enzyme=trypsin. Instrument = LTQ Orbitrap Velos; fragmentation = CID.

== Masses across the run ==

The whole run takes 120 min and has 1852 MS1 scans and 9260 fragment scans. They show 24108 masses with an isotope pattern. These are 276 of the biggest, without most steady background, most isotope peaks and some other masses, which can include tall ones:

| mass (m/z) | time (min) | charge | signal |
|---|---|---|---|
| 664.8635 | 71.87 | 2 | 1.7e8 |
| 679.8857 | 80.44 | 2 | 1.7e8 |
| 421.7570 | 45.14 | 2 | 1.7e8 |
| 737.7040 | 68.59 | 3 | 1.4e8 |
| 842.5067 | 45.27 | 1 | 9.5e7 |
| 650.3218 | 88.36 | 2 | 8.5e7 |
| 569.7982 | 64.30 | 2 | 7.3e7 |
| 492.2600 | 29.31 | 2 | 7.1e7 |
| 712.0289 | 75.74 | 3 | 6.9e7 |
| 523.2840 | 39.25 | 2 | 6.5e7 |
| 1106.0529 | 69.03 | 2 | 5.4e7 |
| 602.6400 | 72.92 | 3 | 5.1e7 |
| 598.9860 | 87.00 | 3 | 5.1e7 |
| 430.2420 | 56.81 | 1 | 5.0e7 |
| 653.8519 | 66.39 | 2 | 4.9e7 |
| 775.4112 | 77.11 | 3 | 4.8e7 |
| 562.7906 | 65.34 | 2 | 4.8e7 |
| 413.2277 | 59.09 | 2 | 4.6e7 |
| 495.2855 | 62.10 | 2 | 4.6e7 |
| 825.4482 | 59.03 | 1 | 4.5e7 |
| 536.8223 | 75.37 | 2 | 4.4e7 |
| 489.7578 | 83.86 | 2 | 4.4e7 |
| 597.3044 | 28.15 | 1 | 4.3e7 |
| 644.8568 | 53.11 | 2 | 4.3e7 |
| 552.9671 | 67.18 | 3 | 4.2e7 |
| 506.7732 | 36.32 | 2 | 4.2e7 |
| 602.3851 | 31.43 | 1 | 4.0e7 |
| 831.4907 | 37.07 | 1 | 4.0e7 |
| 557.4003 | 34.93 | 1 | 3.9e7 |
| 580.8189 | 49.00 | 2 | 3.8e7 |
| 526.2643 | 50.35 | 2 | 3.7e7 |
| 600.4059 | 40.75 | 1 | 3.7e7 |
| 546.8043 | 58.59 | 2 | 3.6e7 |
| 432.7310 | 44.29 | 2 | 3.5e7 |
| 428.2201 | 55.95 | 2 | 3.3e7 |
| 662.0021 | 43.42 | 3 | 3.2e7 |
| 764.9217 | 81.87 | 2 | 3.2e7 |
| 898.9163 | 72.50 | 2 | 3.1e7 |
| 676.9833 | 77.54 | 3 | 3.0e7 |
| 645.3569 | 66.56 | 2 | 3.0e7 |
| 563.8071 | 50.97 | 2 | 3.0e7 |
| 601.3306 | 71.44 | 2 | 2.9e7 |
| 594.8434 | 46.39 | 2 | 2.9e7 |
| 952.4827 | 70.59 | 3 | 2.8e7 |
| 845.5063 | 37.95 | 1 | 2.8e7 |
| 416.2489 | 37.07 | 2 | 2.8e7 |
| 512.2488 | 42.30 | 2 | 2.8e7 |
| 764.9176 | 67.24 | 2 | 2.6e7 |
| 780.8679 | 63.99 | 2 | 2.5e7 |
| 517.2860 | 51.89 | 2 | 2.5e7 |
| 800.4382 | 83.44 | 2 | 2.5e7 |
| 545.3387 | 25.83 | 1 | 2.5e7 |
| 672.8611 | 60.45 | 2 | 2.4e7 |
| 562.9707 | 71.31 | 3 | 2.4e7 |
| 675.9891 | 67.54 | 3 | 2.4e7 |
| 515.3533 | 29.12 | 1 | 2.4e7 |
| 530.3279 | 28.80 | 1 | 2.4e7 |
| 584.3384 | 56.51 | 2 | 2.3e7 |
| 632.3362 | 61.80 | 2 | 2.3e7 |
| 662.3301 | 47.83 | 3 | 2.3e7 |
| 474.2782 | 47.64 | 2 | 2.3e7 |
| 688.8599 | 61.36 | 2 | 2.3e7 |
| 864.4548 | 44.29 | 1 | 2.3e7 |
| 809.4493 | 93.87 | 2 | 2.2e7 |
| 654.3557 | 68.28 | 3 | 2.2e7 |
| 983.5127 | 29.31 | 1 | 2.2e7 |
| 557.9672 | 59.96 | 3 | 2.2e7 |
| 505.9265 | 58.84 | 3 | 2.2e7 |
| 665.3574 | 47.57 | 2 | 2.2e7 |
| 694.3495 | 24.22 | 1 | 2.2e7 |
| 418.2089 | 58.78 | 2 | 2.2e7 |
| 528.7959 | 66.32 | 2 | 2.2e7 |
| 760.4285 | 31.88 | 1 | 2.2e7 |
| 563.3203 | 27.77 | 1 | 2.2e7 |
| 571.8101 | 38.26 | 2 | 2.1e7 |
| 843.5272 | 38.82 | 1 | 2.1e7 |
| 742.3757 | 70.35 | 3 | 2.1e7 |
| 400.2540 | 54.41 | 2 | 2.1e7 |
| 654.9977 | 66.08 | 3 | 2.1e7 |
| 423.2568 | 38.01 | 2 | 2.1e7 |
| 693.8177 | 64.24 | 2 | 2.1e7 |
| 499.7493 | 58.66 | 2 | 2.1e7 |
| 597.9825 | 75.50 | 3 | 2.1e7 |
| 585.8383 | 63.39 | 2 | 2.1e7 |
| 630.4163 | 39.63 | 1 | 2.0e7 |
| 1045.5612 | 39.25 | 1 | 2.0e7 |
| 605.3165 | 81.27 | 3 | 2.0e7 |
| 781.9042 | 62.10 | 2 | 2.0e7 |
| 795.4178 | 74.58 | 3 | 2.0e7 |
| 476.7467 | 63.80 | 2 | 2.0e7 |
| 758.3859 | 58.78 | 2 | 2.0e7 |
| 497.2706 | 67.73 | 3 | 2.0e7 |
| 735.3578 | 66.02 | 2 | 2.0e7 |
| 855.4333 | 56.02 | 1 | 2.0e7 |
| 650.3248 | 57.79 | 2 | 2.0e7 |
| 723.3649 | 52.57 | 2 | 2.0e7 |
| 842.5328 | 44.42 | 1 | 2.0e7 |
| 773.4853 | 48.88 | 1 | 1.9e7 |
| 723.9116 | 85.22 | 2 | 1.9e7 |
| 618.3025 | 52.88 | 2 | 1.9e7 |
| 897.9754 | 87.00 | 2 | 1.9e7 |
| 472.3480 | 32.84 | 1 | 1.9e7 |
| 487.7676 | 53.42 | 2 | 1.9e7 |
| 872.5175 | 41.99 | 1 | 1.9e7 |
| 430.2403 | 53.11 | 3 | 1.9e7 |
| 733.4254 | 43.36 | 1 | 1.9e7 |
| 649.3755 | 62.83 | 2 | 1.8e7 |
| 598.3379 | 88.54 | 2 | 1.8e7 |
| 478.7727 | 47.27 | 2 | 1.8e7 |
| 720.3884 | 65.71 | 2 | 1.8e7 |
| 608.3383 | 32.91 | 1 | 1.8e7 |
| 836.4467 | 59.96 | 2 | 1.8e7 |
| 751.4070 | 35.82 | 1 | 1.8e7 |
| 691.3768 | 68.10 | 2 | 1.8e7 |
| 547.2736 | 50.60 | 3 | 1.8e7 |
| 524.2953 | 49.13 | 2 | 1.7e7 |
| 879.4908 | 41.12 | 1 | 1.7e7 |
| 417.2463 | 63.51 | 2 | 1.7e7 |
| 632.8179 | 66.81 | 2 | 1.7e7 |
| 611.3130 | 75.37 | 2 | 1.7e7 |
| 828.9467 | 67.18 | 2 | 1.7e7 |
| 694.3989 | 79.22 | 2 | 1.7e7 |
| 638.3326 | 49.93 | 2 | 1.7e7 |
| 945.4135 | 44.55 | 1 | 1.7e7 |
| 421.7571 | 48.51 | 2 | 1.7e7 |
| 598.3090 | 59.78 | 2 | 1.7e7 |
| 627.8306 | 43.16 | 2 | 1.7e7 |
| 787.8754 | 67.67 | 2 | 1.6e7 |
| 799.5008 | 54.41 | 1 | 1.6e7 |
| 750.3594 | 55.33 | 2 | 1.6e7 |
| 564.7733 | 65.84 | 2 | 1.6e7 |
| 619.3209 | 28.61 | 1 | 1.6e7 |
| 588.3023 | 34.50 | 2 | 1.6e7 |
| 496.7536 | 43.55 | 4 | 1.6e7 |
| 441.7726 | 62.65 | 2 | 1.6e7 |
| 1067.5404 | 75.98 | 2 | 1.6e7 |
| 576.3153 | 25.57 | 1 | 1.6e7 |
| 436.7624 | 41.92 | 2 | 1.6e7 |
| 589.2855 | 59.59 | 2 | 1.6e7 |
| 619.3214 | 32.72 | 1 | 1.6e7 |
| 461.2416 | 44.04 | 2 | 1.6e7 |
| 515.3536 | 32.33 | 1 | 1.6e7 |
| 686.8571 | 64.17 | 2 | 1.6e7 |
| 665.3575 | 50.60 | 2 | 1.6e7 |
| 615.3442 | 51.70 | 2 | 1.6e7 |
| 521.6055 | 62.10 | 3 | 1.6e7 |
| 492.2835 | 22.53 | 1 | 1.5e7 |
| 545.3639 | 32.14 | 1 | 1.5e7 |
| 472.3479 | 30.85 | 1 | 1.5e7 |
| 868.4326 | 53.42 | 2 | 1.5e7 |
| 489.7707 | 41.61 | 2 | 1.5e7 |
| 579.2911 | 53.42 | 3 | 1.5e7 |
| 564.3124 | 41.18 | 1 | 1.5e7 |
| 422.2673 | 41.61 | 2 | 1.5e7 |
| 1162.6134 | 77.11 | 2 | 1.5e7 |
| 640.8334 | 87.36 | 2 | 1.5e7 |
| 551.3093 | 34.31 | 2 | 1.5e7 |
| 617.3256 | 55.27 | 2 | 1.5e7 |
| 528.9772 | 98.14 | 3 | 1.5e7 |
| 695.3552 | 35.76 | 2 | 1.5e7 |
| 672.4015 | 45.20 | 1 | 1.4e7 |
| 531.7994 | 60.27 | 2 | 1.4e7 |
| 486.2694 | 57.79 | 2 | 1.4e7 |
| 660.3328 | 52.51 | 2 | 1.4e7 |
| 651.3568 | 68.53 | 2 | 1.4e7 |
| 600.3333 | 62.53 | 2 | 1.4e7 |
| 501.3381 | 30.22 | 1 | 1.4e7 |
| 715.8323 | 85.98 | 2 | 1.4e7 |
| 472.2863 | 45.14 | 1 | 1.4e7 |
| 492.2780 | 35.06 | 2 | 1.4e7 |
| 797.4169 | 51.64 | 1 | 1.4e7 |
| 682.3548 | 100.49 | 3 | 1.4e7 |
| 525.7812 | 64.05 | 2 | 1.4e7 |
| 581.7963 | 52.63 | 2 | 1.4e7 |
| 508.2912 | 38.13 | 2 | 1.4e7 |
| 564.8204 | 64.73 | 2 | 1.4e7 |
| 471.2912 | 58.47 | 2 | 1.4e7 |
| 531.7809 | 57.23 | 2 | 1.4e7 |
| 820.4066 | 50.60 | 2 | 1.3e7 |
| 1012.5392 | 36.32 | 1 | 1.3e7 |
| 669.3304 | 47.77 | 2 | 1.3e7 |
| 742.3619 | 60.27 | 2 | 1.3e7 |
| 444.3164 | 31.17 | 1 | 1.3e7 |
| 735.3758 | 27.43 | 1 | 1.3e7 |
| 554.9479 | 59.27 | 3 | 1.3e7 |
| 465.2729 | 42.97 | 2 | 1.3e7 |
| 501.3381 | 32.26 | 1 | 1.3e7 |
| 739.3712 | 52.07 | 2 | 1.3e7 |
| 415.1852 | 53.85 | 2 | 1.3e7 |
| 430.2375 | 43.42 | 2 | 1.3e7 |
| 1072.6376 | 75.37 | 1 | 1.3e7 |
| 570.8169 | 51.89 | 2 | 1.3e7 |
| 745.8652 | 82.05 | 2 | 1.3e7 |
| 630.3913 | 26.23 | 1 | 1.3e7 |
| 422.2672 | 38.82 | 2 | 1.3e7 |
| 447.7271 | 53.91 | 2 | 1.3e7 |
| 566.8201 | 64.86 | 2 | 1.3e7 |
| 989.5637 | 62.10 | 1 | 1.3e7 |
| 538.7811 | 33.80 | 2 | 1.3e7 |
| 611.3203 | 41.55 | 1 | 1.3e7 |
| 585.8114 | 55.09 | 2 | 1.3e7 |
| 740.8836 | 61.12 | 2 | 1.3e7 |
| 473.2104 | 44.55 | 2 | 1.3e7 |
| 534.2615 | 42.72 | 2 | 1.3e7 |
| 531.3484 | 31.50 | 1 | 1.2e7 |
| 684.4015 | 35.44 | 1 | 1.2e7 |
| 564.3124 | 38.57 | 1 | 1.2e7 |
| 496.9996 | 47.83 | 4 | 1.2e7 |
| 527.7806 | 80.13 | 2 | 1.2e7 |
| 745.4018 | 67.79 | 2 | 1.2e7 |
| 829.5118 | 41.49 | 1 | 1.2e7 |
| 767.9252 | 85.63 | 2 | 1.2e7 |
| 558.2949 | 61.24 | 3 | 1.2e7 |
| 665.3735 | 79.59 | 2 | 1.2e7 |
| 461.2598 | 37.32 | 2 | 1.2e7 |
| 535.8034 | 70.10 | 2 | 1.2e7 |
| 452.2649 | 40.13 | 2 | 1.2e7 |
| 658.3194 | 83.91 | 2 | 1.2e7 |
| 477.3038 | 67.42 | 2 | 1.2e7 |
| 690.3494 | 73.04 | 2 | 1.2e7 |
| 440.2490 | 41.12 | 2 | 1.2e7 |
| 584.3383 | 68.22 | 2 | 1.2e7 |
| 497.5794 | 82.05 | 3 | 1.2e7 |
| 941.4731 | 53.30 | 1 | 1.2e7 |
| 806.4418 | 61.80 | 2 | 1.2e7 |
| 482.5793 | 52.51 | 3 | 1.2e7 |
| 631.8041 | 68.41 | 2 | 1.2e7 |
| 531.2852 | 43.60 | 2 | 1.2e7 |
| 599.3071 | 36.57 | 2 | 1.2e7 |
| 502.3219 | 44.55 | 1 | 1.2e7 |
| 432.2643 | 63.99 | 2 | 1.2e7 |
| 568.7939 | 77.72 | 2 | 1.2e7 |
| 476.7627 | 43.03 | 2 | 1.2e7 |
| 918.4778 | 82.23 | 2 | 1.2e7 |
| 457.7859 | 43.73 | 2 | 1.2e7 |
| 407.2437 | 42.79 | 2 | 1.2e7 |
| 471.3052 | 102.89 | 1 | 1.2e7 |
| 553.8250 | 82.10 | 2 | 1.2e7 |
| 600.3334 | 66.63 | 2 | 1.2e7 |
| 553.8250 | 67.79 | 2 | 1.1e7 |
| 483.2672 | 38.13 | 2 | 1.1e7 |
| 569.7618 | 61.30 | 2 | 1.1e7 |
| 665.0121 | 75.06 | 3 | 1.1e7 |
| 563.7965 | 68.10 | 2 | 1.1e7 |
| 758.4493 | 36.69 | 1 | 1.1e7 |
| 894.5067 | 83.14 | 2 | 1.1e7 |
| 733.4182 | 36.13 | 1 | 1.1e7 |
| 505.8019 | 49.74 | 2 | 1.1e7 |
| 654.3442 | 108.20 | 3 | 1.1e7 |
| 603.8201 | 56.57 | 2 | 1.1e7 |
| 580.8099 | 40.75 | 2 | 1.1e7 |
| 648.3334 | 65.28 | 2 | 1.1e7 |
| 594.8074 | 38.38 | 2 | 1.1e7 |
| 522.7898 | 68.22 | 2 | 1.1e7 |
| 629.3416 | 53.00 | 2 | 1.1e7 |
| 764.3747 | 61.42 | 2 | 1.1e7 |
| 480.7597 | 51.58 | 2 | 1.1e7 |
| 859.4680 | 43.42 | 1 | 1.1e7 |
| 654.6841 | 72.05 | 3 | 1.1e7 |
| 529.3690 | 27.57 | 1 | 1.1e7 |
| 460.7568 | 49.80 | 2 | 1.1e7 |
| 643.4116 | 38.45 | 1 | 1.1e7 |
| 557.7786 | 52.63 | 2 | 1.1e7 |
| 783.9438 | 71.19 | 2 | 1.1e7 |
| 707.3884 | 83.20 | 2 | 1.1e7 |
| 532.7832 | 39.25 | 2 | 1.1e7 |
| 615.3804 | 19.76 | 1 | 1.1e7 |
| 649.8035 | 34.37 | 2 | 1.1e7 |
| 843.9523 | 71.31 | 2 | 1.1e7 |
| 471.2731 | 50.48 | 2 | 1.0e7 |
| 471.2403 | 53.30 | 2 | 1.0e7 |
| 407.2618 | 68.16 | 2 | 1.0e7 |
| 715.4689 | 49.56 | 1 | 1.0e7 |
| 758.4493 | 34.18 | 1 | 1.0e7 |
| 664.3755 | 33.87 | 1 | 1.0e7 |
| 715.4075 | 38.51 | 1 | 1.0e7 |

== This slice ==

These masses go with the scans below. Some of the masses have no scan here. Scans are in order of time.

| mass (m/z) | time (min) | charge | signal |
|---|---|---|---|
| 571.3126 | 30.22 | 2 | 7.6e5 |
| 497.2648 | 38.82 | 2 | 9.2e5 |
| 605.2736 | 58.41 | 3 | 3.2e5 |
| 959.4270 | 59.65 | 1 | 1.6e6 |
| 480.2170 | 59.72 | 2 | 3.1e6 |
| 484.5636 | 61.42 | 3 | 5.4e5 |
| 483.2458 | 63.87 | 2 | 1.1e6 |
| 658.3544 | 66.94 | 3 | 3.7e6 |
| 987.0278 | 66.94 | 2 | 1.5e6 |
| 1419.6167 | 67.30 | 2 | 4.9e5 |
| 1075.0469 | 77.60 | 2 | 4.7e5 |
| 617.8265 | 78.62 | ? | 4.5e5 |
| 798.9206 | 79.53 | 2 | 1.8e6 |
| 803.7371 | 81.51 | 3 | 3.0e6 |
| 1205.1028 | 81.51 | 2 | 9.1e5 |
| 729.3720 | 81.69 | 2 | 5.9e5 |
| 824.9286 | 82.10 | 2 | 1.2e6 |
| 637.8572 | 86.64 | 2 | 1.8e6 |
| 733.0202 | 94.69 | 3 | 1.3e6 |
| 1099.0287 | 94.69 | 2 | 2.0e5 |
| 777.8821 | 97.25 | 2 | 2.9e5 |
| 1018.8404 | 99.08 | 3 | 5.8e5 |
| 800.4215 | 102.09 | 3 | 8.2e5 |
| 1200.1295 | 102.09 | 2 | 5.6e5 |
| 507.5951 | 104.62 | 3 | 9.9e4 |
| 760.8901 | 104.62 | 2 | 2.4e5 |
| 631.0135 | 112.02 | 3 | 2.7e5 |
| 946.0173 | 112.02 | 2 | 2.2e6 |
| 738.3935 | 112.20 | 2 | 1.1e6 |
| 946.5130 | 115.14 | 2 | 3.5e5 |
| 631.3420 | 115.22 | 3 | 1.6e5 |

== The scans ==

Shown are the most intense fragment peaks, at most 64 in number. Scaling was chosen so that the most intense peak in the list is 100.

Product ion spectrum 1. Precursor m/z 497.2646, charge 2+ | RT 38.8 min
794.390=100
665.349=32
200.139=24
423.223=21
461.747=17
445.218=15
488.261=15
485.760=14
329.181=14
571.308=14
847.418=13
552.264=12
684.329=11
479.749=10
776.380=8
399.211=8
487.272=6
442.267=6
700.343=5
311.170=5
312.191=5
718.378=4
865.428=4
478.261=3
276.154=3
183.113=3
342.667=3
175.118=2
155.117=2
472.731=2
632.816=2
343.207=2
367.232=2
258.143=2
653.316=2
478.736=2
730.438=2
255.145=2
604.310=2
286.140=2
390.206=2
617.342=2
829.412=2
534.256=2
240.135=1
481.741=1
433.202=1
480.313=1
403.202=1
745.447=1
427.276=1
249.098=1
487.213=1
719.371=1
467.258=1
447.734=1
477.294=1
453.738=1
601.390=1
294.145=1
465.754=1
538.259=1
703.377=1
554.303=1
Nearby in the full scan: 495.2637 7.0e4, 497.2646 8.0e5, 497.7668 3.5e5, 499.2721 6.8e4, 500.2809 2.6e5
Top candidate: AKELEFQ(+0.98)K
Estimated probability: 99%
Annotated peaks: 794.390 is y6, 665.349 is y5, 200.139 is b2, 423.223 is y3, 461.747 is y7²⁺, 488.261 is prec-H2O²⁺, 329.181 is b3, 571.308 is b5, 847.418 is b7, 552.264 is y4, 776.380 is y6-H2O, 442.267 is b4, 311.170 is b3-H2O, 718.378 is b6, 276.154 is y2, 183.113 is b2-NH3, 258.143 is y2-H2O, 829.412 is b7-H2O, 534.256 is y4-H2O

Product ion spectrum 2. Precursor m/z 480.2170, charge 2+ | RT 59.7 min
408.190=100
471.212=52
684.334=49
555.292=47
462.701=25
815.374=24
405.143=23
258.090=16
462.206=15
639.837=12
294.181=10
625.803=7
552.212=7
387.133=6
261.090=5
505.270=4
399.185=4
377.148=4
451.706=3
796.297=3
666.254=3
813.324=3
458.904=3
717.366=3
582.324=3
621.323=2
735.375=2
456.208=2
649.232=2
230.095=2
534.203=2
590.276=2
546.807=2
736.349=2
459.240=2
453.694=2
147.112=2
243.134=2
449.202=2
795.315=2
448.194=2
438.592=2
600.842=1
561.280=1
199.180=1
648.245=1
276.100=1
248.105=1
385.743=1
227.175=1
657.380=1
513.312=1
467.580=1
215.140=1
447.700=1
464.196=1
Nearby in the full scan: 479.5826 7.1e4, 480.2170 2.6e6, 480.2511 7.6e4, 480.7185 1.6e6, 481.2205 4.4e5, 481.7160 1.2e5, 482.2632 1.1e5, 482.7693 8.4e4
Top candidate: GSMEFNFK
Estimated probability: 99%
Annotated peaks: 408.190 is y6²⁺, 471.212 is prec-H2O²⁺, 684.334 is y5, 555.292 is y4, 815.374 is y6, 405.143 is b4, 258.090 is b3-H2O, 294.181 is y2, 552.212 is b5, 387.133 is b4-H2O, 261.090 is ME internal, 399.185 is y6-H2O²⁺, 377.148 is a4, 451.706 is y7²⁺, 796.297 is b7-NH3, 666.254 is b6, 813.324 is b7, 649.232 is b6-NH3, 534.203 is b5-H2O, 147.112 is y1, 795.315 is b7-H2O, 648.245 is b6-H2O, 276.100 is b3, 248.105 is a3

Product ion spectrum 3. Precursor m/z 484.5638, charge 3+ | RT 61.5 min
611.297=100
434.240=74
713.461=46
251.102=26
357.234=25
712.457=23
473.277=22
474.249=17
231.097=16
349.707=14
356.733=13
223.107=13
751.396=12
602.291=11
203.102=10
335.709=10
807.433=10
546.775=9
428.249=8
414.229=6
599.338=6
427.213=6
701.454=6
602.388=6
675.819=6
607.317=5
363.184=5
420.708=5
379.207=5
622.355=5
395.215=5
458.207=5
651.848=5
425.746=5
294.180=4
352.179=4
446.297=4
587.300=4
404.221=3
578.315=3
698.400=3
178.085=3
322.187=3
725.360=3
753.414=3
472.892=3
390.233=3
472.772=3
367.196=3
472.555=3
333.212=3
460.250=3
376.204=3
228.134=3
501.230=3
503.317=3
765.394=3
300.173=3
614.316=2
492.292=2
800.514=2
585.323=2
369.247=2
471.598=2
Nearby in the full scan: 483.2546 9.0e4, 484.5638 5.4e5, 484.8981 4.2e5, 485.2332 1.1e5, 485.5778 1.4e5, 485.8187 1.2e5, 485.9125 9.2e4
Top candidate: TEEELFHEVYR
Estimated probability: 30%
Other contenders: other, probability 70%
Annotated peaks: 611.297 is y9²⁺, 231.097 is b2, 602.291 is y9-H2O²⁺, 203.102 is a2, 546.775 is y8²⁺, 675.819 is y10²⁺, 352.179 is y5²⁺

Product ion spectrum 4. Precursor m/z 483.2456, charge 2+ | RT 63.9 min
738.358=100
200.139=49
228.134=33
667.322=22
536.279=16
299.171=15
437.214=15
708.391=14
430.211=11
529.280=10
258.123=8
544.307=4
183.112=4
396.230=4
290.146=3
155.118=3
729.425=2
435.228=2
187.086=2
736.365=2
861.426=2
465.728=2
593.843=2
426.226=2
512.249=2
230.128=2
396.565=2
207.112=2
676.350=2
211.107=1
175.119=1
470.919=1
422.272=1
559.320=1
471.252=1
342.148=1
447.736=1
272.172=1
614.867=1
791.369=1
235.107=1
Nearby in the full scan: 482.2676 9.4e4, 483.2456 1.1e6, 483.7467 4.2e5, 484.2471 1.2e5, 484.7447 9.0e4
Top candidate: NIAMVFDR
Estimated probability: 99%
Annotated peaks: 738.358 is y6, 200.139 is a2, 228.134 is b2, 667.322 is y5, 536.279 is y4, 299.171 is b3, 437.214 is y3, 430.211 is b4, 529.280 is b5, 290.146 is y2, 426.226 is y7²⁺, 512.249 is b5-NH3, 676.350 is b6, 211.107 is b2-NH3, 175.119 is y1, 791.369 is b7

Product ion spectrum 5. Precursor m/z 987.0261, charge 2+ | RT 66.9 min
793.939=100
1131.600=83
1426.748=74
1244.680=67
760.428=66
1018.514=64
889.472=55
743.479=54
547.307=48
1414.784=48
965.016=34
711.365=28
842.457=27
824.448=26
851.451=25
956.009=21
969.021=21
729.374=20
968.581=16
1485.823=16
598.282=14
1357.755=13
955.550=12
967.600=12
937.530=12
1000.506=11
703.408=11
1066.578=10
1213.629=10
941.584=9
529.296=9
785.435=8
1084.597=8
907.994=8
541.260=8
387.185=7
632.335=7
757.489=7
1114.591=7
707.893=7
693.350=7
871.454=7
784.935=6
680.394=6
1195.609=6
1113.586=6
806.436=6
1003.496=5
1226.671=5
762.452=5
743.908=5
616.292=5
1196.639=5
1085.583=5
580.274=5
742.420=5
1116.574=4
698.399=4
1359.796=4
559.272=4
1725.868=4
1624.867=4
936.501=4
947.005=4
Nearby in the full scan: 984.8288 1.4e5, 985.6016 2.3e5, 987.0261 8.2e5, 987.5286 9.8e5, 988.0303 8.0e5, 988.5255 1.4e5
Top candidate: TGIDTAGLLLEEGRPTTTK
Estimated probability: 99%
Annotated peaks: 793.939 is y15²⁺, 1131.600 is y10, 1426.748 is b14, 1244.680 is y11, 760.428 is y7, 1018.514 is y9, 889.472 is y8, 547.307 is y5, 1414.784 is y13, 711.365 is b8-H2O, 842.457 is b9, 824.448 is b9-H2O, 851.451 is y16²⁺, 729.374 is b8, 1485.823 is y14, 598.282 is b7-H2O, 1357.755 is y12, 955.550 is b10, 937.530 is b10-H2O, 1000.506 is y9-H2O, 703.408 is y6, 1066.578 is b11-H2O, 1213.629 is b12, 529.296 is y5-H2O, 785.435 is y15-H2O²⁺+i, 907.994 is y17²⁺, 541.260 is b6-H2O, 387.185 is b4, 1114.591 is y10-H2O+i, 707.893 is y13²⁺, 871.454 is y8-H2O, 784.935 is y15-H2O²⁺, 1195.609 is b12-H2O, 1113.586 is y10-H2O, 1226.671 is y11-H2O, 616.292 is b7, 742.420 is y7-H2O, 559.272 is b6, 936.501 is y18²⁺

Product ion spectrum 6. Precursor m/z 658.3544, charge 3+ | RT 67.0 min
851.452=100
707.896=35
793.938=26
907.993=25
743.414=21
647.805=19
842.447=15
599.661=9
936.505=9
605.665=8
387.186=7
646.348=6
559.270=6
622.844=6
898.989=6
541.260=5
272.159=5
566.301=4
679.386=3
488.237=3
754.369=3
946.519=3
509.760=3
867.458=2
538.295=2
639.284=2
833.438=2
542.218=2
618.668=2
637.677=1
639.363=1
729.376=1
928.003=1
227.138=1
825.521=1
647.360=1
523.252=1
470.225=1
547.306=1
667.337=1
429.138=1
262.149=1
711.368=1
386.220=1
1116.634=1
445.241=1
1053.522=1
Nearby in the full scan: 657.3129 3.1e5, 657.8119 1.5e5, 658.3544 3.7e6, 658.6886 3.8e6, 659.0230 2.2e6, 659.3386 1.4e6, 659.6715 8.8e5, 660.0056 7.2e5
The same neutral mass as scan 5, in a different charge state and at about the same time. The peaks in common include scan 5's b6, b8, y5, y13²⁺, y15²⁺, y16²⁺, y17²⁺ and y18²⁺.
Top candidate: TGIDTAGLLLEEGRPTTTK
Estimated probability: 99%
Annotated peaks: 851.452 is y16²⁺, 707.896 is y13²⁺, 793.938 is y15²⁺, 907.993 is y17²⁺, 743.414 is y14²⁺, 936.505 is y18²⁺, 605.665 is y17³⁺, 387.186 is b4, 559.270 is b6, 622.844 is y11²⁺, 898.989 is y17-H2O²⁺, 541.260 is b6-H2O, 272.159 is b3, 566.301 is y10²⁺, 679.386 is y12²⁺, 488.237 is b5, 509.760 is y9²⁺, 729.376 is b8, 470.225 is b5-H2O, 547.306 is y5, 711.368 is b8-H2O, 445.241 is y8²⁺

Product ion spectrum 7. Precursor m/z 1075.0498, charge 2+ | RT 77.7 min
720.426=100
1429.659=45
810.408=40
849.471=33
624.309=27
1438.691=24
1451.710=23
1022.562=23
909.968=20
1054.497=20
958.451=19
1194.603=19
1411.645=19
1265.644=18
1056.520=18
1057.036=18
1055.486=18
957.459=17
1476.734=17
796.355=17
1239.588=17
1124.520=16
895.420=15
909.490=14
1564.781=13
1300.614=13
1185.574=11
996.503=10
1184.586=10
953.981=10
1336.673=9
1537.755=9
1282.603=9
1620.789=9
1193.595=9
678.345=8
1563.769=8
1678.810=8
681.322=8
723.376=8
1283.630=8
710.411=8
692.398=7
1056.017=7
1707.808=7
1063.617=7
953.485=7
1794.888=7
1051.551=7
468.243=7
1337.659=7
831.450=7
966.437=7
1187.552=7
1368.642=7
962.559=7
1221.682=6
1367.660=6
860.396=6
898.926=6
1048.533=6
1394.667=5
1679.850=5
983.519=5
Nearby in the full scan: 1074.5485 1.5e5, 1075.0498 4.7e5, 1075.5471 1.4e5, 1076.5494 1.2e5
Top candidate: ELSPALVAQGTSVVDNSSAFR picked at isotope +1
Estimated probability: 90%
Annotated peaks: 1438.691 is y14, 909.968 is y18²⁺, 796.355 is y7, 1239.588 is y12, 895.420 is y8, 909.490 is b9, 1564.781 is b16-NH3, 953.981 is y19²⁺+i, 1537.755 is y15, 681.322 is y6, 710.411 is b7, 692.398 is b7-H2O, 953.485 is y19²⁺, 1367.660 is y13

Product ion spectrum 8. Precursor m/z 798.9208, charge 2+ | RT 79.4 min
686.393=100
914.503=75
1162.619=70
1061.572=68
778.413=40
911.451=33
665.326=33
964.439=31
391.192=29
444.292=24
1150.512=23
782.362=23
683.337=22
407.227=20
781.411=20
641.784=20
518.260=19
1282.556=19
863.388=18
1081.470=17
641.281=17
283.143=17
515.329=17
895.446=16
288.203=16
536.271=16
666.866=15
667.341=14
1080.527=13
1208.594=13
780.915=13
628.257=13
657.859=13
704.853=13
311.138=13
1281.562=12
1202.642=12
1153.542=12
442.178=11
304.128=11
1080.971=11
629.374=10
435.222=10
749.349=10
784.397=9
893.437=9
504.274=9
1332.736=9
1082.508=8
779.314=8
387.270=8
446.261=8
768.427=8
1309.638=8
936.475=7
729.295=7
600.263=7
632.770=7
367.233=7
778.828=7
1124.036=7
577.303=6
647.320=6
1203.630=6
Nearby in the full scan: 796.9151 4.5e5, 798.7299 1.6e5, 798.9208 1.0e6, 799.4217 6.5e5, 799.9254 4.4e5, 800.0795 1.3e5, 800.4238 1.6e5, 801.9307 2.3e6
Top candidate: YTGLTFIDGNAGVLR
Estimated probability: 99%
Annotated peaks: 686.393 is y7, 914.503 is y9, 1162.619 is y11, 1061.572 is y10, 778.413 is b7-H2O, 911.451 is b8, 665.326 is b6-H2O, 444.292 is y4, 683.337 is b6, 407.227 is a4, 518.260 is b5-H2O, 515.329 is y5, 288.203 is y2, 536.271 is b5, 666.866 is y13²⁺, 657.859 is y13-H2O²⁺, 1153.542 is b11, 304.128 is b3-H2O, 629.374 is y6, 435.222 is b4, 784.397 is y8-NH3, 893.437 is b8-H2O, 1332.736 is y13, 1082.508 is b10, 387.270 is y3, 1309.638 is b13

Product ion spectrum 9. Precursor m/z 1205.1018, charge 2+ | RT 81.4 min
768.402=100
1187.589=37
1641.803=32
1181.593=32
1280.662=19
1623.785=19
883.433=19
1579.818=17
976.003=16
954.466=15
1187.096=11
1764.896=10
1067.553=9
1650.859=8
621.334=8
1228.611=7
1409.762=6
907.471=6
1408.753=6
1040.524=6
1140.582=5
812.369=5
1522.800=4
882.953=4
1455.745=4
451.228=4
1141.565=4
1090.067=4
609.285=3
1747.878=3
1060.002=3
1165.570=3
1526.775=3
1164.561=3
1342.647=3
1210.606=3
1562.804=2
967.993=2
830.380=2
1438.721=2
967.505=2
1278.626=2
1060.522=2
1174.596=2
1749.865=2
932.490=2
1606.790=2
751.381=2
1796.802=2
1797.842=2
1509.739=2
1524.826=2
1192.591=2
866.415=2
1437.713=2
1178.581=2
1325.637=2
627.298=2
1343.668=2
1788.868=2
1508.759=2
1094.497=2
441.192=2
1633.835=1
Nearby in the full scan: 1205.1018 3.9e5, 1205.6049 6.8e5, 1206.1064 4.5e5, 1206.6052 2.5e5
Top candidate: ETVESVNAGNKVNLADFGIFER
Estimated probability: 99%
Annotated peaks: 768.402 is y6, 1641.803 is b16, 1181.593 is y10, 1280.662 is y11, 1623.785 is b16-H2O, 883.433 is y7, 1579.818 is y14, 976.003 is y18²⁺, 954.466 is y8, 1764.896 is y16, 1067.553 is y9, 1650.859 is y15, 621.334 is y5, 1228.611 is b12, 1409.762 is y12+i, 1408.753 is y12, 1040.524 is y19²⁺, 1140.582 is y21²⁺, 812.369 is b8-H2O, 1522.800 is y13, 882.953 is y16²⁺, 1455.745 is b14, 451.228 is y3, 1090.067 is y20²⁺, 1747.878 is y16-NH3, 1165.570 is y10-NH3+i, 1526.775 is b15, 1164.561 is y10-NH3, 1342.647 is b13, 1210.606 is b12-H2O, 1562.804 is y14-NH3, 830.380 is b8, 1438.721 is b14-NH3, 932.490 is y17²⁺, 751.381 is y6-NH3, 1509.739 is b15-NH3, 1325.637 is b13-NH3, 627.298 is b6-H2O, 1788.868 is b17, 1508.759 is b15-H2O, 441.192 is b4-H2O, 1633.835 is y15-NH3

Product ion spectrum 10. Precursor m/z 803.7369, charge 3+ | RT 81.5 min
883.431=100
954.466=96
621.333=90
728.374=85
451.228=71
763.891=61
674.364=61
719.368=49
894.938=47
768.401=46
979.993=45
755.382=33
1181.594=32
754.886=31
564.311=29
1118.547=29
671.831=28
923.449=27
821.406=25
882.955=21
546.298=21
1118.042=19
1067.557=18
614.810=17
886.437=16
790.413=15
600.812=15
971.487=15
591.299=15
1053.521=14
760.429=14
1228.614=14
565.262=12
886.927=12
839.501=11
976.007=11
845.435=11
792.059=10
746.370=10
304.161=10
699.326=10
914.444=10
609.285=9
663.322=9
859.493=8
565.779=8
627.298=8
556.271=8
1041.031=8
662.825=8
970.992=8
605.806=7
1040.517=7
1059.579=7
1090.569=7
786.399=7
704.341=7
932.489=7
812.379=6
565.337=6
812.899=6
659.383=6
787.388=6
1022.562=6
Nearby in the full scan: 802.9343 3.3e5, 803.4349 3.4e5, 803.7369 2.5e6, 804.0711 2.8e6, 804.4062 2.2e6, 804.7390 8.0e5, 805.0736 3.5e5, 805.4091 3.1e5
Same neutral mass as scan 9, at another charge and at about the same time. Recurring here: scan 9's y7, y8, y9, y10, y16²⁺, y17²⁺, y18²⁺ and y19²⁺.
Top candidate: ETVESVNAGNKVNLADFGIFER
Estimated probability: 99%
Annotated peaks: 883.431 is y7, 954.466 is y8, 621.333 is y5, 728.374 is b14²⁺, 451.228 is y3, 763.891 is b15²⁺, 719.368 is b14-H2O²⁺, 894.938 is b17²⁺, 768.401 is y6, 979.993 is b19²⁺, 755.382 is b15-NH3²⁺, 1181.594 is y10, 754.886 is b15-H2O²⁺, 564.311 is y4, 1118.547 is b21²⁺+i, 671.831 is b13²⁺, 923.449 is b18²⁺, 821.406 is b16²⁺, 882.955 is y16²⁺, 546.298 is y4-H2O, 1118.042 is b21²⁺, 1067.557 is y9, 614.810 is b12²⁺, 790.413 is y14²⁺, 971.487 is b19-NH3²⁺, 591.299 is y10²⁺, 1053.521 is b20²⁺, 1228.614 is b12, 976.007 is y18²⁺, 304.161 is y2, 914.444 is b18-H2O²⁺, 663.322 is b13-NH3²⁺, 627.298 is b6-H2O, 556.271 is b11-H2O²⁺, 662.825 is b13-H2O²⁺, 970.992 is b19-H2O²⁺, 605.806 is b12-H2O²⁺, 1040.517 is y19²⁺, 932.489 is y17²⁺, 812.379 is b8-H2O, 812.899 is b16-NH3²⁺

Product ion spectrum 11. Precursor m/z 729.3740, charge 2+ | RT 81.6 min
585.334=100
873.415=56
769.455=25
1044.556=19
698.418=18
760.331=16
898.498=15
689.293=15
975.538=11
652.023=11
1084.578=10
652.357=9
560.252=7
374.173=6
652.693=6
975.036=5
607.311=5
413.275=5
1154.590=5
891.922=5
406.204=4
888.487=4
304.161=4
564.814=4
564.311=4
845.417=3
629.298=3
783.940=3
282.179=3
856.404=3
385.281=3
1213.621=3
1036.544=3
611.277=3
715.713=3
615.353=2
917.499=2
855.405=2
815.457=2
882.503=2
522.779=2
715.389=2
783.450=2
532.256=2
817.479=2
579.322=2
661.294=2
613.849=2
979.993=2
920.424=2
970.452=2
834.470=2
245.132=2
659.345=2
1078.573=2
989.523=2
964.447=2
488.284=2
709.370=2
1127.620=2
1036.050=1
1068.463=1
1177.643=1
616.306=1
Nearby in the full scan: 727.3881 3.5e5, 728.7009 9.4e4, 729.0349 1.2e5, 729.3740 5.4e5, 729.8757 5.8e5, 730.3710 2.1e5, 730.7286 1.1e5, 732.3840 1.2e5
Top candidate: MLEWEAIPAIER
Estimated probability: 99%
Annotated peaks: 585.334 is y5, 873.415 is b7, 769.455 is y7, 698.418 is y6, 760.331 is b6, 898.498 is y8, 689.293 is b5, 1084.578 is y9, 560.252 is b4, 374.173 is b3, 607.311 is y10²⁺, 1154.590 is b10, 304.161 is y2, 845.417 is a7, 282.179 is AIP internal, 1213.621 is y10, 855.405 is b7-H2O, 532.256 is a4, 245.132 is b2, 488.284 is y4

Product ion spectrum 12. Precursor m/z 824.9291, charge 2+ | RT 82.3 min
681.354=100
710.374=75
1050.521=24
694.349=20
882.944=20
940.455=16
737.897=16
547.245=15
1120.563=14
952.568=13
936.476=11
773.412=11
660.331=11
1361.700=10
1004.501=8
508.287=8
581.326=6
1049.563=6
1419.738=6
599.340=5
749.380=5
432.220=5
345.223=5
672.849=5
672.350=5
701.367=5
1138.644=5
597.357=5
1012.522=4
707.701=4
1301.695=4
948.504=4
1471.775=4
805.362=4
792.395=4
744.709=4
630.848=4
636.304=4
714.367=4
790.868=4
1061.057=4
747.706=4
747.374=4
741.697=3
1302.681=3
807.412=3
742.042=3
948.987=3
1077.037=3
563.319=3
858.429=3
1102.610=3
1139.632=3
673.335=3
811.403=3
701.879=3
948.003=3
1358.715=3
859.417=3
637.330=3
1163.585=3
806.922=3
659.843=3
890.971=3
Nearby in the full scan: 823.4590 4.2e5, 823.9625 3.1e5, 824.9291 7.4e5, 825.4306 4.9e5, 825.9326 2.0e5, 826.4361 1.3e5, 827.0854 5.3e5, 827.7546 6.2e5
Top candidate: SSLPTINYLIDEGAR
Estimated probability: 99%
Annotated peaks: 681.354 is y12²⁺, 1050.521 is y9, 737.897 is y13²⁺, 547.245 is y5, 936.476 is y8, 773.412 is y7, 660.331 is y6, 1361.700 is y12, 581.326 is b6-H2O, 599.340 is b6, 432.220 is y4, 672.849 is y12-H2O²⁺+i, 672.350 is y12-H2O²⁺, 858.429 is b8-H2O, 1102.610 is b10, 859.417 is b8-NH3

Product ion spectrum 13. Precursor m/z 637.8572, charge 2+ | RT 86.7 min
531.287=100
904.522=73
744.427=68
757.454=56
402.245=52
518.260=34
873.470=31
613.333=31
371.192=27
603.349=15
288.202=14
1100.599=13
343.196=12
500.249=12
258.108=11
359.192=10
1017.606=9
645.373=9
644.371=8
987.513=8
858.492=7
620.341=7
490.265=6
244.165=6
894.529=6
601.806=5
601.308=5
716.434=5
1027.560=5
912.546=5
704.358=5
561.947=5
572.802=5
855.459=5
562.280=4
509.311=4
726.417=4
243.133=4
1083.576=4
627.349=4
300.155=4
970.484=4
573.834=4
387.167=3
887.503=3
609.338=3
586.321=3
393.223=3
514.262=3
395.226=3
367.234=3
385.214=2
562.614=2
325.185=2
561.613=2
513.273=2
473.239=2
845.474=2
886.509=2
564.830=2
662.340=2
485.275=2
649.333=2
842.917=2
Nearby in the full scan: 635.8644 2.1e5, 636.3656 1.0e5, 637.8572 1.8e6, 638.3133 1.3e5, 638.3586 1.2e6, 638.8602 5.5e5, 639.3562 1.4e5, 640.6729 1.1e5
Top candidate: AGEIFLLENLR
Estimated probability: 99%
Annotated peaks: 531.287 is y4, 904.522 is y7, 744.427 is b7, 757.454 is y6, 402.245 is y3, 518.260 is b5, 873.470 is b8, 613.333 is b6-H2O, 371.192 is b4, 288.202 is y2, 1100.599 is b10, 343.196 is a4, 500.249 is b5-H2O, 258.108 is b3, 1017.606 is y8, 644.371 is y5, 987.513 is b9, 490.265 is a5, 716.434 is a7, 855.459 is b8-H2O, 509.311 is y8²⁺, 726.417 is b7-H2O, 243.133 is EI internal, 1083.576 is b10-NH3, 627.349 is y5-NH3, 300.155 is GEI internal, 970.484 is b9-NH3, 887.503 is y7-NH3, 514.262 is y4-NH3, 385.214 is y3-NH3, 513.273 is y4-H2O, 845.474 is a8, 886.509 is y7-H2O

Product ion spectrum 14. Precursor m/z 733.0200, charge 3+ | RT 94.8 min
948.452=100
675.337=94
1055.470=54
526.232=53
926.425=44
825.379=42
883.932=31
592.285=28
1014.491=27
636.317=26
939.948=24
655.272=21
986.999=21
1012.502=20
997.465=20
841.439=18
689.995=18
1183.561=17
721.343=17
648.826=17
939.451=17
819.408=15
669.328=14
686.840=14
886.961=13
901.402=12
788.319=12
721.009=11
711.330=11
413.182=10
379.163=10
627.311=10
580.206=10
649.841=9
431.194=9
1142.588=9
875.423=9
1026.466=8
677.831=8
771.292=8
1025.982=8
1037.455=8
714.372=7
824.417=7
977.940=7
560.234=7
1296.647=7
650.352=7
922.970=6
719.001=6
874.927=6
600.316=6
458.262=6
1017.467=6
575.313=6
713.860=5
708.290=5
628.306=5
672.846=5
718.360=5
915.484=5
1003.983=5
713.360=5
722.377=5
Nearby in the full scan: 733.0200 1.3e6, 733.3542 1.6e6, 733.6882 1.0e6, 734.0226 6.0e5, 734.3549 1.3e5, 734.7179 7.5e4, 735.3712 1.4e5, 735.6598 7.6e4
Top candidate: (+42.01)-MKEENNILKETVAEFCEK
Estimated probability: 99%
Annotated peaks: 948.452 is y16²⁺, 675.337 is y17³⁺, 1055.470 is y9, 526.232 is y4, 926.425 is y8, 825.379 is y7, 883.932 is y15²⁺, 592.285 is y10²⁺, 1014.491 is b8, 636.317 is b10²⁺, 939.948 is y16-NH3²⁺, 655.272 is y5, 1012.502 is y17²⁺, 997.465 is b8-NH3, 1183.561 is y10, 648.826 is y11²⁺, 939.451 is y16-H2O²⁺, 819.408 is y14²⁺, 686.840 is b11²⁺, 901.402 is b7, 788.319 is b6, 413.182 is b3-H2O, 379.163 is y3, 627.311 is b10-H2O²⁺, 431.194 is b3, 1142.588 is b9, 875.423 is y15-NH3²⁺, 677.831 is b11-H2O²⁺, 771.292 is b6-NH3, 1025.982 is b17²⁺, 1037.455 is y9-H2O, 560.234 is b4, 1296.647 is y11, 874.927 is y15-H2O²⁺, 458.262 is KETV internal, 1017.467 is b17-NH3²⁺, 1003.983 is y17-NH3²⁺

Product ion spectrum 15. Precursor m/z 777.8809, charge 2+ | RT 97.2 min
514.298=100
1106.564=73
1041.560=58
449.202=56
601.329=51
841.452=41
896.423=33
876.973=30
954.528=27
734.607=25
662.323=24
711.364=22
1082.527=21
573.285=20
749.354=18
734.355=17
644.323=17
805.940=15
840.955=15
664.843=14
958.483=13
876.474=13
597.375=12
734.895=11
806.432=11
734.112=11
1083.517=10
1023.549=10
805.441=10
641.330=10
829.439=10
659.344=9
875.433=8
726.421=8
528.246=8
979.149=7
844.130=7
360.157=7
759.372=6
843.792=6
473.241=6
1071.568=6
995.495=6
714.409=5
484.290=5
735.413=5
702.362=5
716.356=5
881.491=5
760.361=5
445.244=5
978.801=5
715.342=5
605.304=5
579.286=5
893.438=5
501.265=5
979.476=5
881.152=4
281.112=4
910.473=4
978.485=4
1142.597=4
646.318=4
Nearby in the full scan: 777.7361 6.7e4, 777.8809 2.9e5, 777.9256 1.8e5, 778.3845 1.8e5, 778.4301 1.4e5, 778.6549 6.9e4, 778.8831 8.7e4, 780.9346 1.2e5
Top candidate: MDLISVFSGRPAFD
Estimated probability: 99%
Annotated peaks: 1106.564 is b10, 449.202 is y4, 896.423 is y8, 662.323 is y6, 711.364 is b13²⁺, 1082.527 is y10, 749.354 is y7, 641.330 is b6-H2O, 659.344 is b6, 875.433 is b8-H2O, 360.157 is b3, 473.241 is b4, 995.495 is y9, 702.362 is b13-H2O²⁺, 445.244 is a4, 605.304 is y5, 893.438 is b8, 281.112 is y2

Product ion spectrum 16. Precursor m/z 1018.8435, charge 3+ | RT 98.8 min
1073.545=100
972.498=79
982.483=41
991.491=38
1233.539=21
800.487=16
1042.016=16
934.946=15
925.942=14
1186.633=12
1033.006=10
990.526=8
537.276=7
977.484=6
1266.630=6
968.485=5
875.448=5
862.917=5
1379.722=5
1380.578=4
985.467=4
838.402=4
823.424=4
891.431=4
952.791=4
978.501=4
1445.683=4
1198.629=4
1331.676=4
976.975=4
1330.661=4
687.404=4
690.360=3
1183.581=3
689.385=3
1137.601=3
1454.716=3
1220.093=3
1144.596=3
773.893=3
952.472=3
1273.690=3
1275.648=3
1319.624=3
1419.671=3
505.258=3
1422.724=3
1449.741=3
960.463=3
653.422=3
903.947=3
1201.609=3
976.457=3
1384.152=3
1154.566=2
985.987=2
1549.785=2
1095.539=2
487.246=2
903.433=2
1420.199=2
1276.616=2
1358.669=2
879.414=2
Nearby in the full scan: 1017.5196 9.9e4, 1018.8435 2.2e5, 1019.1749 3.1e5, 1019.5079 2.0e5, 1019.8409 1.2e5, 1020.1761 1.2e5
Top candidate: ITDYDRLIFEIETDGSITPGEALSEAAK
Estimated probability: 99%
Annotated peaks: 1073.545 is y11, 972.498 is y10, 982.483 is b17-H2O²⁺, 991.491 is b17²⁺, 1042.016 is b18²⁺, 934.946 is b16²⁺, 925.942 is b16-H2O²⁺, 1186.633 is y12, 1033.006 is y20²⁺, 990.526 is b8, 537.276 is y11²⁺, 1266.630 is b10, 875.448 is y9, 862.917 is b14²⁺, 1379.722 is b11, 838.402 is y17²⁺, 891.431 is b15²⁺, 1445.683 is y15, 1331.676 is y14+i, 1330.661 is y14, 690.360 is b11²⁺, 1183.581 is b21²⁺, 689.385 is y7, 1137.601 is b9, 1454.716 is b27²⁺, 773.893 is y16²⁺, 1275.648 is b23²⁺, 505.258 is y5, 487.246 is y5-H2O

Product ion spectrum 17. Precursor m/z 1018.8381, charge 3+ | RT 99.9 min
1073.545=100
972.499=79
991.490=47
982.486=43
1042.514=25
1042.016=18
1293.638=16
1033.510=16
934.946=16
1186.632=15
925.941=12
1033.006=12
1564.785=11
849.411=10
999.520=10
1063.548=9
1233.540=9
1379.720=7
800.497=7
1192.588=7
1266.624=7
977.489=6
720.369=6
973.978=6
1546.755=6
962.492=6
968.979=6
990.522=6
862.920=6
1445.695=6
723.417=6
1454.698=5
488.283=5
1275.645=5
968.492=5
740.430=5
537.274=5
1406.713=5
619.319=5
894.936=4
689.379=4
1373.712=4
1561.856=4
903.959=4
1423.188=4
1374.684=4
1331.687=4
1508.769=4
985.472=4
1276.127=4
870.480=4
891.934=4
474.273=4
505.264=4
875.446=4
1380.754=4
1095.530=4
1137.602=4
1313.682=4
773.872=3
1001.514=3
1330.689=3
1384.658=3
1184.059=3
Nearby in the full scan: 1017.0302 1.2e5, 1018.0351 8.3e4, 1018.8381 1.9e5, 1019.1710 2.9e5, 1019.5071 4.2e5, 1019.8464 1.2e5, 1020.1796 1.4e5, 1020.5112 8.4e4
Same precursor as scan 16. Recurring here: that scan's y9, y10, y11, y11²⁺, y12, y14, y15 and y20²⁺.
Top candidate: ITDYDRLIFEIETDGSITPGEALSEAAK
Estimated probability: 99%
Annotated peaks: 1073.545 is y11, 972.499 is y10, 991.490 is b17²⁺, 982.486 is b17-H2O²⁺, 1042.514 is b18²⁺+i, 1042.016 is b18²⁺, 1033.510 is b18-NH3²⁺, 934.946 is b16²⁺, 1186.632 is y12, 925.941 is b16-H2O²⁺, 1033.006 is y20²⁺, 1379.720 is b11, 1266.624 is b10, 1546.755 is y16, 990.522 is b8, 862.920 is b14²⁺, 1445.695 is y15, 1454.698 is b27²⁺, 1275.645 is b23²⁺, 537.274 is y11²⁺, 894.936 is y18²⁺, 689.379 is y7, 1374.684 is b25-H2O²⁺, 1331.687 is y14+i, 1508.769 is b12, 505.264 is y5, 875.446 is y9, 1137.602 is b9, 1313.682 is y14-NH3, 773.872 is y16²⁺, 1330.689 is y14

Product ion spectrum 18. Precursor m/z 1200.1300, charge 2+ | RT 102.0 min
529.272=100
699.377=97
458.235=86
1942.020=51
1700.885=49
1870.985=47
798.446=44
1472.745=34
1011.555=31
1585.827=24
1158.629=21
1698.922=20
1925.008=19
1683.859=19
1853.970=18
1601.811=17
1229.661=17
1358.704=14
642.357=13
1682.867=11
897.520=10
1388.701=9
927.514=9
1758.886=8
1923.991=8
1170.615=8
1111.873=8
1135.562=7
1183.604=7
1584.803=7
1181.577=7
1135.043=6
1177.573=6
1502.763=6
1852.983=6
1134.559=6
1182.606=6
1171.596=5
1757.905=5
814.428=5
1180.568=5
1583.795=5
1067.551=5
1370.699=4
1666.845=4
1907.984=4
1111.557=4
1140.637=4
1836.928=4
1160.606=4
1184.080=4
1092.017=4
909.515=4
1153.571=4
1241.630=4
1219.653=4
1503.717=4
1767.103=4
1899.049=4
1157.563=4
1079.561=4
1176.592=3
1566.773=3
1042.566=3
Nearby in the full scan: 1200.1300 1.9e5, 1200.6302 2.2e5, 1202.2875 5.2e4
Top candidate: LQSGDTVLLNEAFNVVGLAPGER
Estimated probability: 99%
Annotated peaks: 529.272 is y5, 699.377 is y7, 458.235 is y4, 1942.020 is b19, 1700.885 is b16, 1870.985 is b18, 798.446 is y8, 1472.745 is y14, 1011.555 is y10, 1585.827 is y15, 1158.629 is y11, 1698.922 is y16, 1925.008 is b19-NH3, 1683.859 is b16-NH3, 1853.970 is b18-NH3, 1601.811 is b15, 1229.661 is y12, 1358.704 is y13, 642.357 is y6, 1682.867 is b16-H2O, 897.520 is y9, 1388.701 is b13, 927.514 is b9, 1584.803 is b15-NH3, 1852.983 is b18-H2O, 1757.905 is b17, 814.428 is b8, 1583.795 is b15-H2O, 1370.699 is b13-H2O, 1153.571 is b11-NH3, 1241.630 is b12, 1899.049 is y18, 1079.561 is y21²⁺

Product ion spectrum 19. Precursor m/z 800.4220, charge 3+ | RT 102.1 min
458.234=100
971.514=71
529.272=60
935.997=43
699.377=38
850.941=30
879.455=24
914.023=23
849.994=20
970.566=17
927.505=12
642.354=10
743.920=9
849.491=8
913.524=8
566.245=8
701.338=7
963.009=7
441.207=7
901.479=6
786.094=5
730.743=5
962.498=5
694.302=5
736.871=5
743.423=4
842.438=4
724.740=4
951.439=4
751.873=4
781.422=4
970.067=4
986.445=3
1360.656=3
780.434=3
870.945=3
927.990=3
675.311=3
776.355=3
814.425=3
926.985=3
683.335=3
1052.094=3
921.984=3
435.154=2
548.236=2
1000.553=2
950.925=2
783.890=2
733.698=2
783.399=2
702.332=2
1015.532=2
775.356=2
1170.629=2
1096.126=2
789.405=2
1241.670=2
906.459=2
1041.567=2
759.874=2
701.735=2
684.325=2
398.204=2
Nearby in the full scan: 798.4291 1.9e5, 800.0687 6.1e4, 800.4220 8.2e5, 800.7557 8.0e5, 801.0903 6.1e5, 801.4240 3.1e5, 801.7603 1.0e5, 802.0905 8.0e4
The same neutral mass as scan 18, in a different charge state and at about the same time. Recurring here: that scan's b8, b9, y4, y5, y6 and y7.
Top candidate: LQSGDTVLLNEAFNVVGLAPGER
Estimated probability: 90%
Annotated peaks: 458.234 is y4, 529.272 is y5, 699.377 is y7, 927.505 is b9, 642.354 is y6, 701.338 is b7, 441.207 is y4-NH3, 736.871 is y14²⁺, 781.422 is y8-NH3, 780.434 is y8-H2O, 814.425 is b8, 683.335 is b7-H2O, 1041.567 is b10, 684.325 is b7-NH3

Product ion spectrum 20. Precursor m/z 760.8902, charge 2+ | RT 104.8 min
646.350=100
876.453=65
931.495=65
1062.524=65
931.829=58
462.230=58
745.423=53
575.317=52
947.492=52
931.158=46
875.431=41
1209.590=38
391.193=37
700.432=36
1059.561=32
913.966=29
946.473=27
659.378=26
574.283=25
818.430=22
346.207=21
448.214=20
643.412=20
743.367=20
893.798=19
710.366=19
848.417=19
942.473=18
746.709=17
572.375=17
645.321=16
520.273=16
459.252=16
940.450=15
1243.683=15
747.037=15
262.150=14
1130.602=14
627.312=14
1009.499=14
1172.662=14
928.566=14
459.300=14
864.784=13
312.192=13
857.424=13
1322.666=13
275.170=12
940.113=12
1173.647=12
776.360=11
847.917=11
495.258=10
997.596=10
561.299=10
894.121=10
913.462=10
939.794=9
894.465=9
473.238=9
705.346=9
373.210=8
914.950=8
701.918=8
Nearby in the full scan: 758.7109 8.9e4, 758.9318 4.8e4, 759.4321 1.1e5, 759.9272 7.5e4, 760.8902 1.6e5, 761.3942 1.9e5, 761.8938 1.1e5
Top candidate: TPLFDAMVALAESR
Estimated probability: 99%
Annotated peaks: 646.350 is y6, 876.453 is y8, 1062.524 is y10, 462.230 is y4, 745.423 is y7, 575.317 is y5, 947.492 is y9, 875.431 is b8, 1209.590 is y11, 391.193 is y3, 1059.561 is b10, 946.473 is b9, 574.283 is b5, 710.366 is y13²⁺, 645.321 is b6, 459.252 is b4, 262.150 is y2, 1130.602 is b11, 627.312 is b6-H2O, 312.192 is b3, 857.424 is b8-H2O, 1322.666 is y12, 776.360 is b7, 473.238 is PLFD internal, 373.210 is y7²⁺

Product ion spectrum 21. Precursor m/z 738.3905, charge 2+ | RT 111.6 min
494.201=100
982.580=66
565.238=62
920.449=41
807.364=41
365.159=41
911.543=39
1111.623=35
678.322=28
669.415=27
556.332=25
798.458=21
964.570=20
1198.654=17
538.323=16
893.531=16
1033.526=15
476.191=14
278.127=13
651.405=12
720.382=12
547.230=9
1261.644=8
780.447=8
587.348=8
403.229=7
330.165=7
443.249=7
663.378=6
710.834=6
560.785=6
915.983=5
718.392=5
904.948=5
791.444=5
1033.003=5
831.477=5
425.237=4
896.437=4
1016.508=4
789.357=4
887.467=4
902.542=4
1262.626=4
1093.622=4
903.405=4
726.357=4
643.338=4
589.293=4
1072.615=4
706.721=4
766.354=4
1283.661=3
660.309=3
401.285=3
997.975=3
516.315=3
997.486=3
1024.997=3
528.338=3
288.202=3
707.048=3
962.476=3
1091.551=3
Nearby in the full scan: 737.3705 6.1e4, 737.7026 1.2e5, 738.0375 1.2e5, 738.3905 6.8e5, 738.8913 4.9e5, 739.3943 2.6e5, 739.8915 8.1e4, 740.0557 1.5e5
Top candidate: TLDLLLELAESCR
Estimated probability: 99%
Annotated peaks: 494.201 is y4, 982.580 is b9, 565.238 is y5, 920.449 is y8, 807.364 is y7, 365.159 is y3, 911.543 is b8, 1111.623 is b10, 678.322 is y6, 669.415 is b6, 556.332 is b5, 798.458 is b7, 964.570 is b9-H2O, 1198.654 is b11, 538.323 is b5-H2O, 893.531 is b8-H2O, 1033.526 is y9, 476.191 is y4-H2O, 278.127 is y2, 651.405 is b6-H2O, 547.230 is y5-H2O, 1261.644 is y11, 780.447 is b7-H2O, 330.165 is b3, 443.249 is b4, 425.237 is b4-H2O, 1016.508 is y9-NH3, 789.357 is y7-H2O, 1283.661 is b12-H2O, 660.309 is y6-H2O, 528.338 is a5

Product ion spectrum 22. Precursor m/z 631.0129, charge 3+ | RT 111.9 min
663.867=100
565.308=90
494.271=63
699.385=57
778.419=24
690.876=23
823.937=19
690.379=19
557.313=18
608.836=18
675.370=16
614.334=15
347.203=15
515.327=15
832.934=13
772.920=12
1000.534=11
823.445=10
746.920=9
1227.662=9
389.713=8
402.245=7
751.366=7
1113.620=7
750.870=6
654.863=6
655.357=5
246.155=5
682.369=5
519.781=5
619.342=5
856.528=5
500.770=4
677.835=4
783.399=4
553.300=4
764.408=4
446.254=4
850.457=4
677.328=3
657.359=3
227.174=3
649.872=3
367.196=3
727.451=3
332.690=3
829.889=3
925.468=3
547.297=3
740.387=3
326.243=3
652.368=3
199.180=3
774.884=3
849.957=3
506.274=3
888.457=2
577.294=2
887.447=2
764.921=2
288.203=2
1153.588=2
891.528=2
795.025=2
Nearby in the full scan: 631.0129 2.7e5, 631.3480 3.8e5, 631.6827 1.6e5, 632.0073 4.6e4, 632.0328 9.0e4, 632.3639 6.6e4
Top candidate: LLVDSFPDLLNVAFTAR
Estimated probability: 99%
Annotated peaks: 565.308 is y5, 494.271 is y4, 778.419 is y7, 608.836 is y11²⁺, 675.370 is b6, 347.203 is y3, 832.934 is y15²⁺, 1000.534 is b9, 1227.662 is b11, 389.713 is y7²⁺, 1113.620 is b10, 246.155 is y2, 682.369 is y12²⁺, 783.399 is y14²⁺, 553.300 is PDLLN internal, 446.254 is y8²⁺, 657.359 is b6-H2O, 227.174 is b2, 332.690 is y6²⁺, 547.297 is y5-H2O, 326.243 is b3, 652.368 is PDLLNV internal, 199.180 is a2, 774.884 is y14-NH3²⁺, 888.457 is b8+i, 887.447 is b8

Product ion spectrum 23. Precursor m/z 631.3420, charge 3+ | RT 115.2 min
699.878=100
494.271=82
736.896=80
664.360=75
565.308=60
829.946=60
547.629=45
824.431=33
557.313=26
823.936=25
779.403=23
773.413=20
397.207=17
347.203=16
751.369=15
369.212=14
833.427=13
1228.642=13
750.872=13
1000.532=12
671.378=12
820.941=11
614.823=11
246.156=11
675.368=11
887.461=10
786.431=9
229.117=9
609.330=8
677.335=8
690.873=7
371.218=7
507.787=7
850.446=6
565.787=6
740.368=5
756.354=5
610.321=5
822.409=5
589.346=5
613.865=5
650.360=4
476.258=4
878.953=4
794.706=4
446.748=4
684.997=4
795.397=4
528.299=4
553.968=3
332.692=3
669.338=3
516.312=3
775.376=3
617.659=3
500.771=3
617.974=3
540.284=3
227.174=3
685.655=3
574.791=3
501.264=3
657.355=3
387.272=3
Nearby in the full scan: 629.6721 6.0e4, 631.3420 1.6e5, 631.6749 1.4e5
Relative to scan 22, this peptide measures about 0.99 Da heavier. Recurring here: scan 22's b2, b6, b9, y2, y3, y4, y5 and y6²⁺. Shifted by that mass, divided by the ion's charge: that scan's b11 to 1228.642, y7 to 779.403, y8²⁺ to 446.748, y11²⁺ to 609.330, y15²⁺ to 833.427.
Top candidate: LLVDSFPDLLN(+0.98)VAFTAR
Estimated probability: 99%
Annotated peaks: 494.271 is y4, 565.308 is y5, 779.403 is y7, 347.203 is y3, 833.427 is y15²⁺, 1228.642 is b11, 1000.532 is b9, 246.156 is y2, 675.368 is b6, 609.330 is y11²⁺, 476.258 is y4-H2O, 446.748 is y8²⁺, 528.299 is b5, 332.692 is y6²⁺, 775.376 is y14-NH3²⁺, 227.174 is b2, 657.355 is b6-H2O

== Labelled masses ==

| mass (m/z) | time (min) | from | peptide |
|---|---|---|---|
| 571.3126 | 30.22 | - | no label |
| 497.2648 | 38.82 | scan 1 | AKELEFQ(+0.98)K |
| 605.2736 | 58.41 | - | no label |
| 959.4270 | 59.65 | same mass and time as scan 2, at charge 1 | GSMEFNFK |
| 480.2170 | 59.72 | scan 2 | GSMEFNFK |
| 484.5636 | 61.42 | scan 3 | TEEELFHEVYR (only a guess) |
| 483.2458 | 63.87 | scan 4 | NIAMVFDR |
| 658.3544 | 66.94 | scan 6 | TGIDTAGLLLEEGRPTTTK |
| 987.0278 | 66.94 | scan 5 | TGIDTAGLLLEEGRPTTTK |
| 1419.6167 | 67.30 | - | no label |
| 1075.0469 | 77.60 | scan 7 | ELSPALVAQGTSVVDNSSAFR picked at isotope +1 |
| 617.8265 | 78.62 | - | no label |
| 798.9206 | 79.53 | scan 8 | YTGLTFIDGNAGVLR |
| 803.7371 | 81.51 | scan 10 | ETVESVNAGNKVNLADFGIFER |
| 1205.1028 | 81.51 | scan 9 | ETVESVNAGNKVNLADFGIFER |
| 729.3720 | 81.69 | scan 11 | MLEWEAIPAIER |
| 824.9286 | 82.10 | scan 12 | SSLPTINYLIDEGAR |
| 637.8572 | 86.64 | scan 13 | AGEIFLLENLR |
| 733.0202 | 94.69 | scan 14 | (+42.01)-MKEENNILKETVAEFCEK |
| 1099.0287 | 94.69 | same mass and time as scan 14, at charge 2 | (+42.01)-MKEENNILKETVAEFCEK |
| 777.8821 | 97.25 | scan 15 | MDLISVFSGRPAFD |
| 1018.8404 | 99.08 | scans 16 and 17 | ITDYDRLIFEIETDGSITPGEALSEAAK |
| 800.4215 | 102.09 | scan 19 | LQSGDTVLLNEAFNVVGLAPGER |
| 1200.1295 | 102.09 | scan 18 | LQSGDTVLLNEAFNVVGLAPGER |
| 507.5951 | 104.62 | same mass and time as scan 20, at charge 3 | TPLFDAMVALAESR |
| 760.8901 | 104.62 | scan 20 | TPLFDAMVALAESR |
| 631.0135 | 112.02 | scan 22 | LLVDSFPDLLNVAFTAR |
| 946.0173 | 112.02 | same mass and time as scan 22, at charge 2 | LLVDSFPDLLNVAFTAR |
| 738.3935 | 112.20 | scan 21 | TLDLLLELAESCR |
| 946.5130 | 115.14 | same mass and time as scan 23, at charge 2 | LLVDSFPDLLN(+0.98)VAFTAR |
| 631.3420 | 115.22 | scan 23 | LLVDSFPDLLN(+0.98)VAFTAR |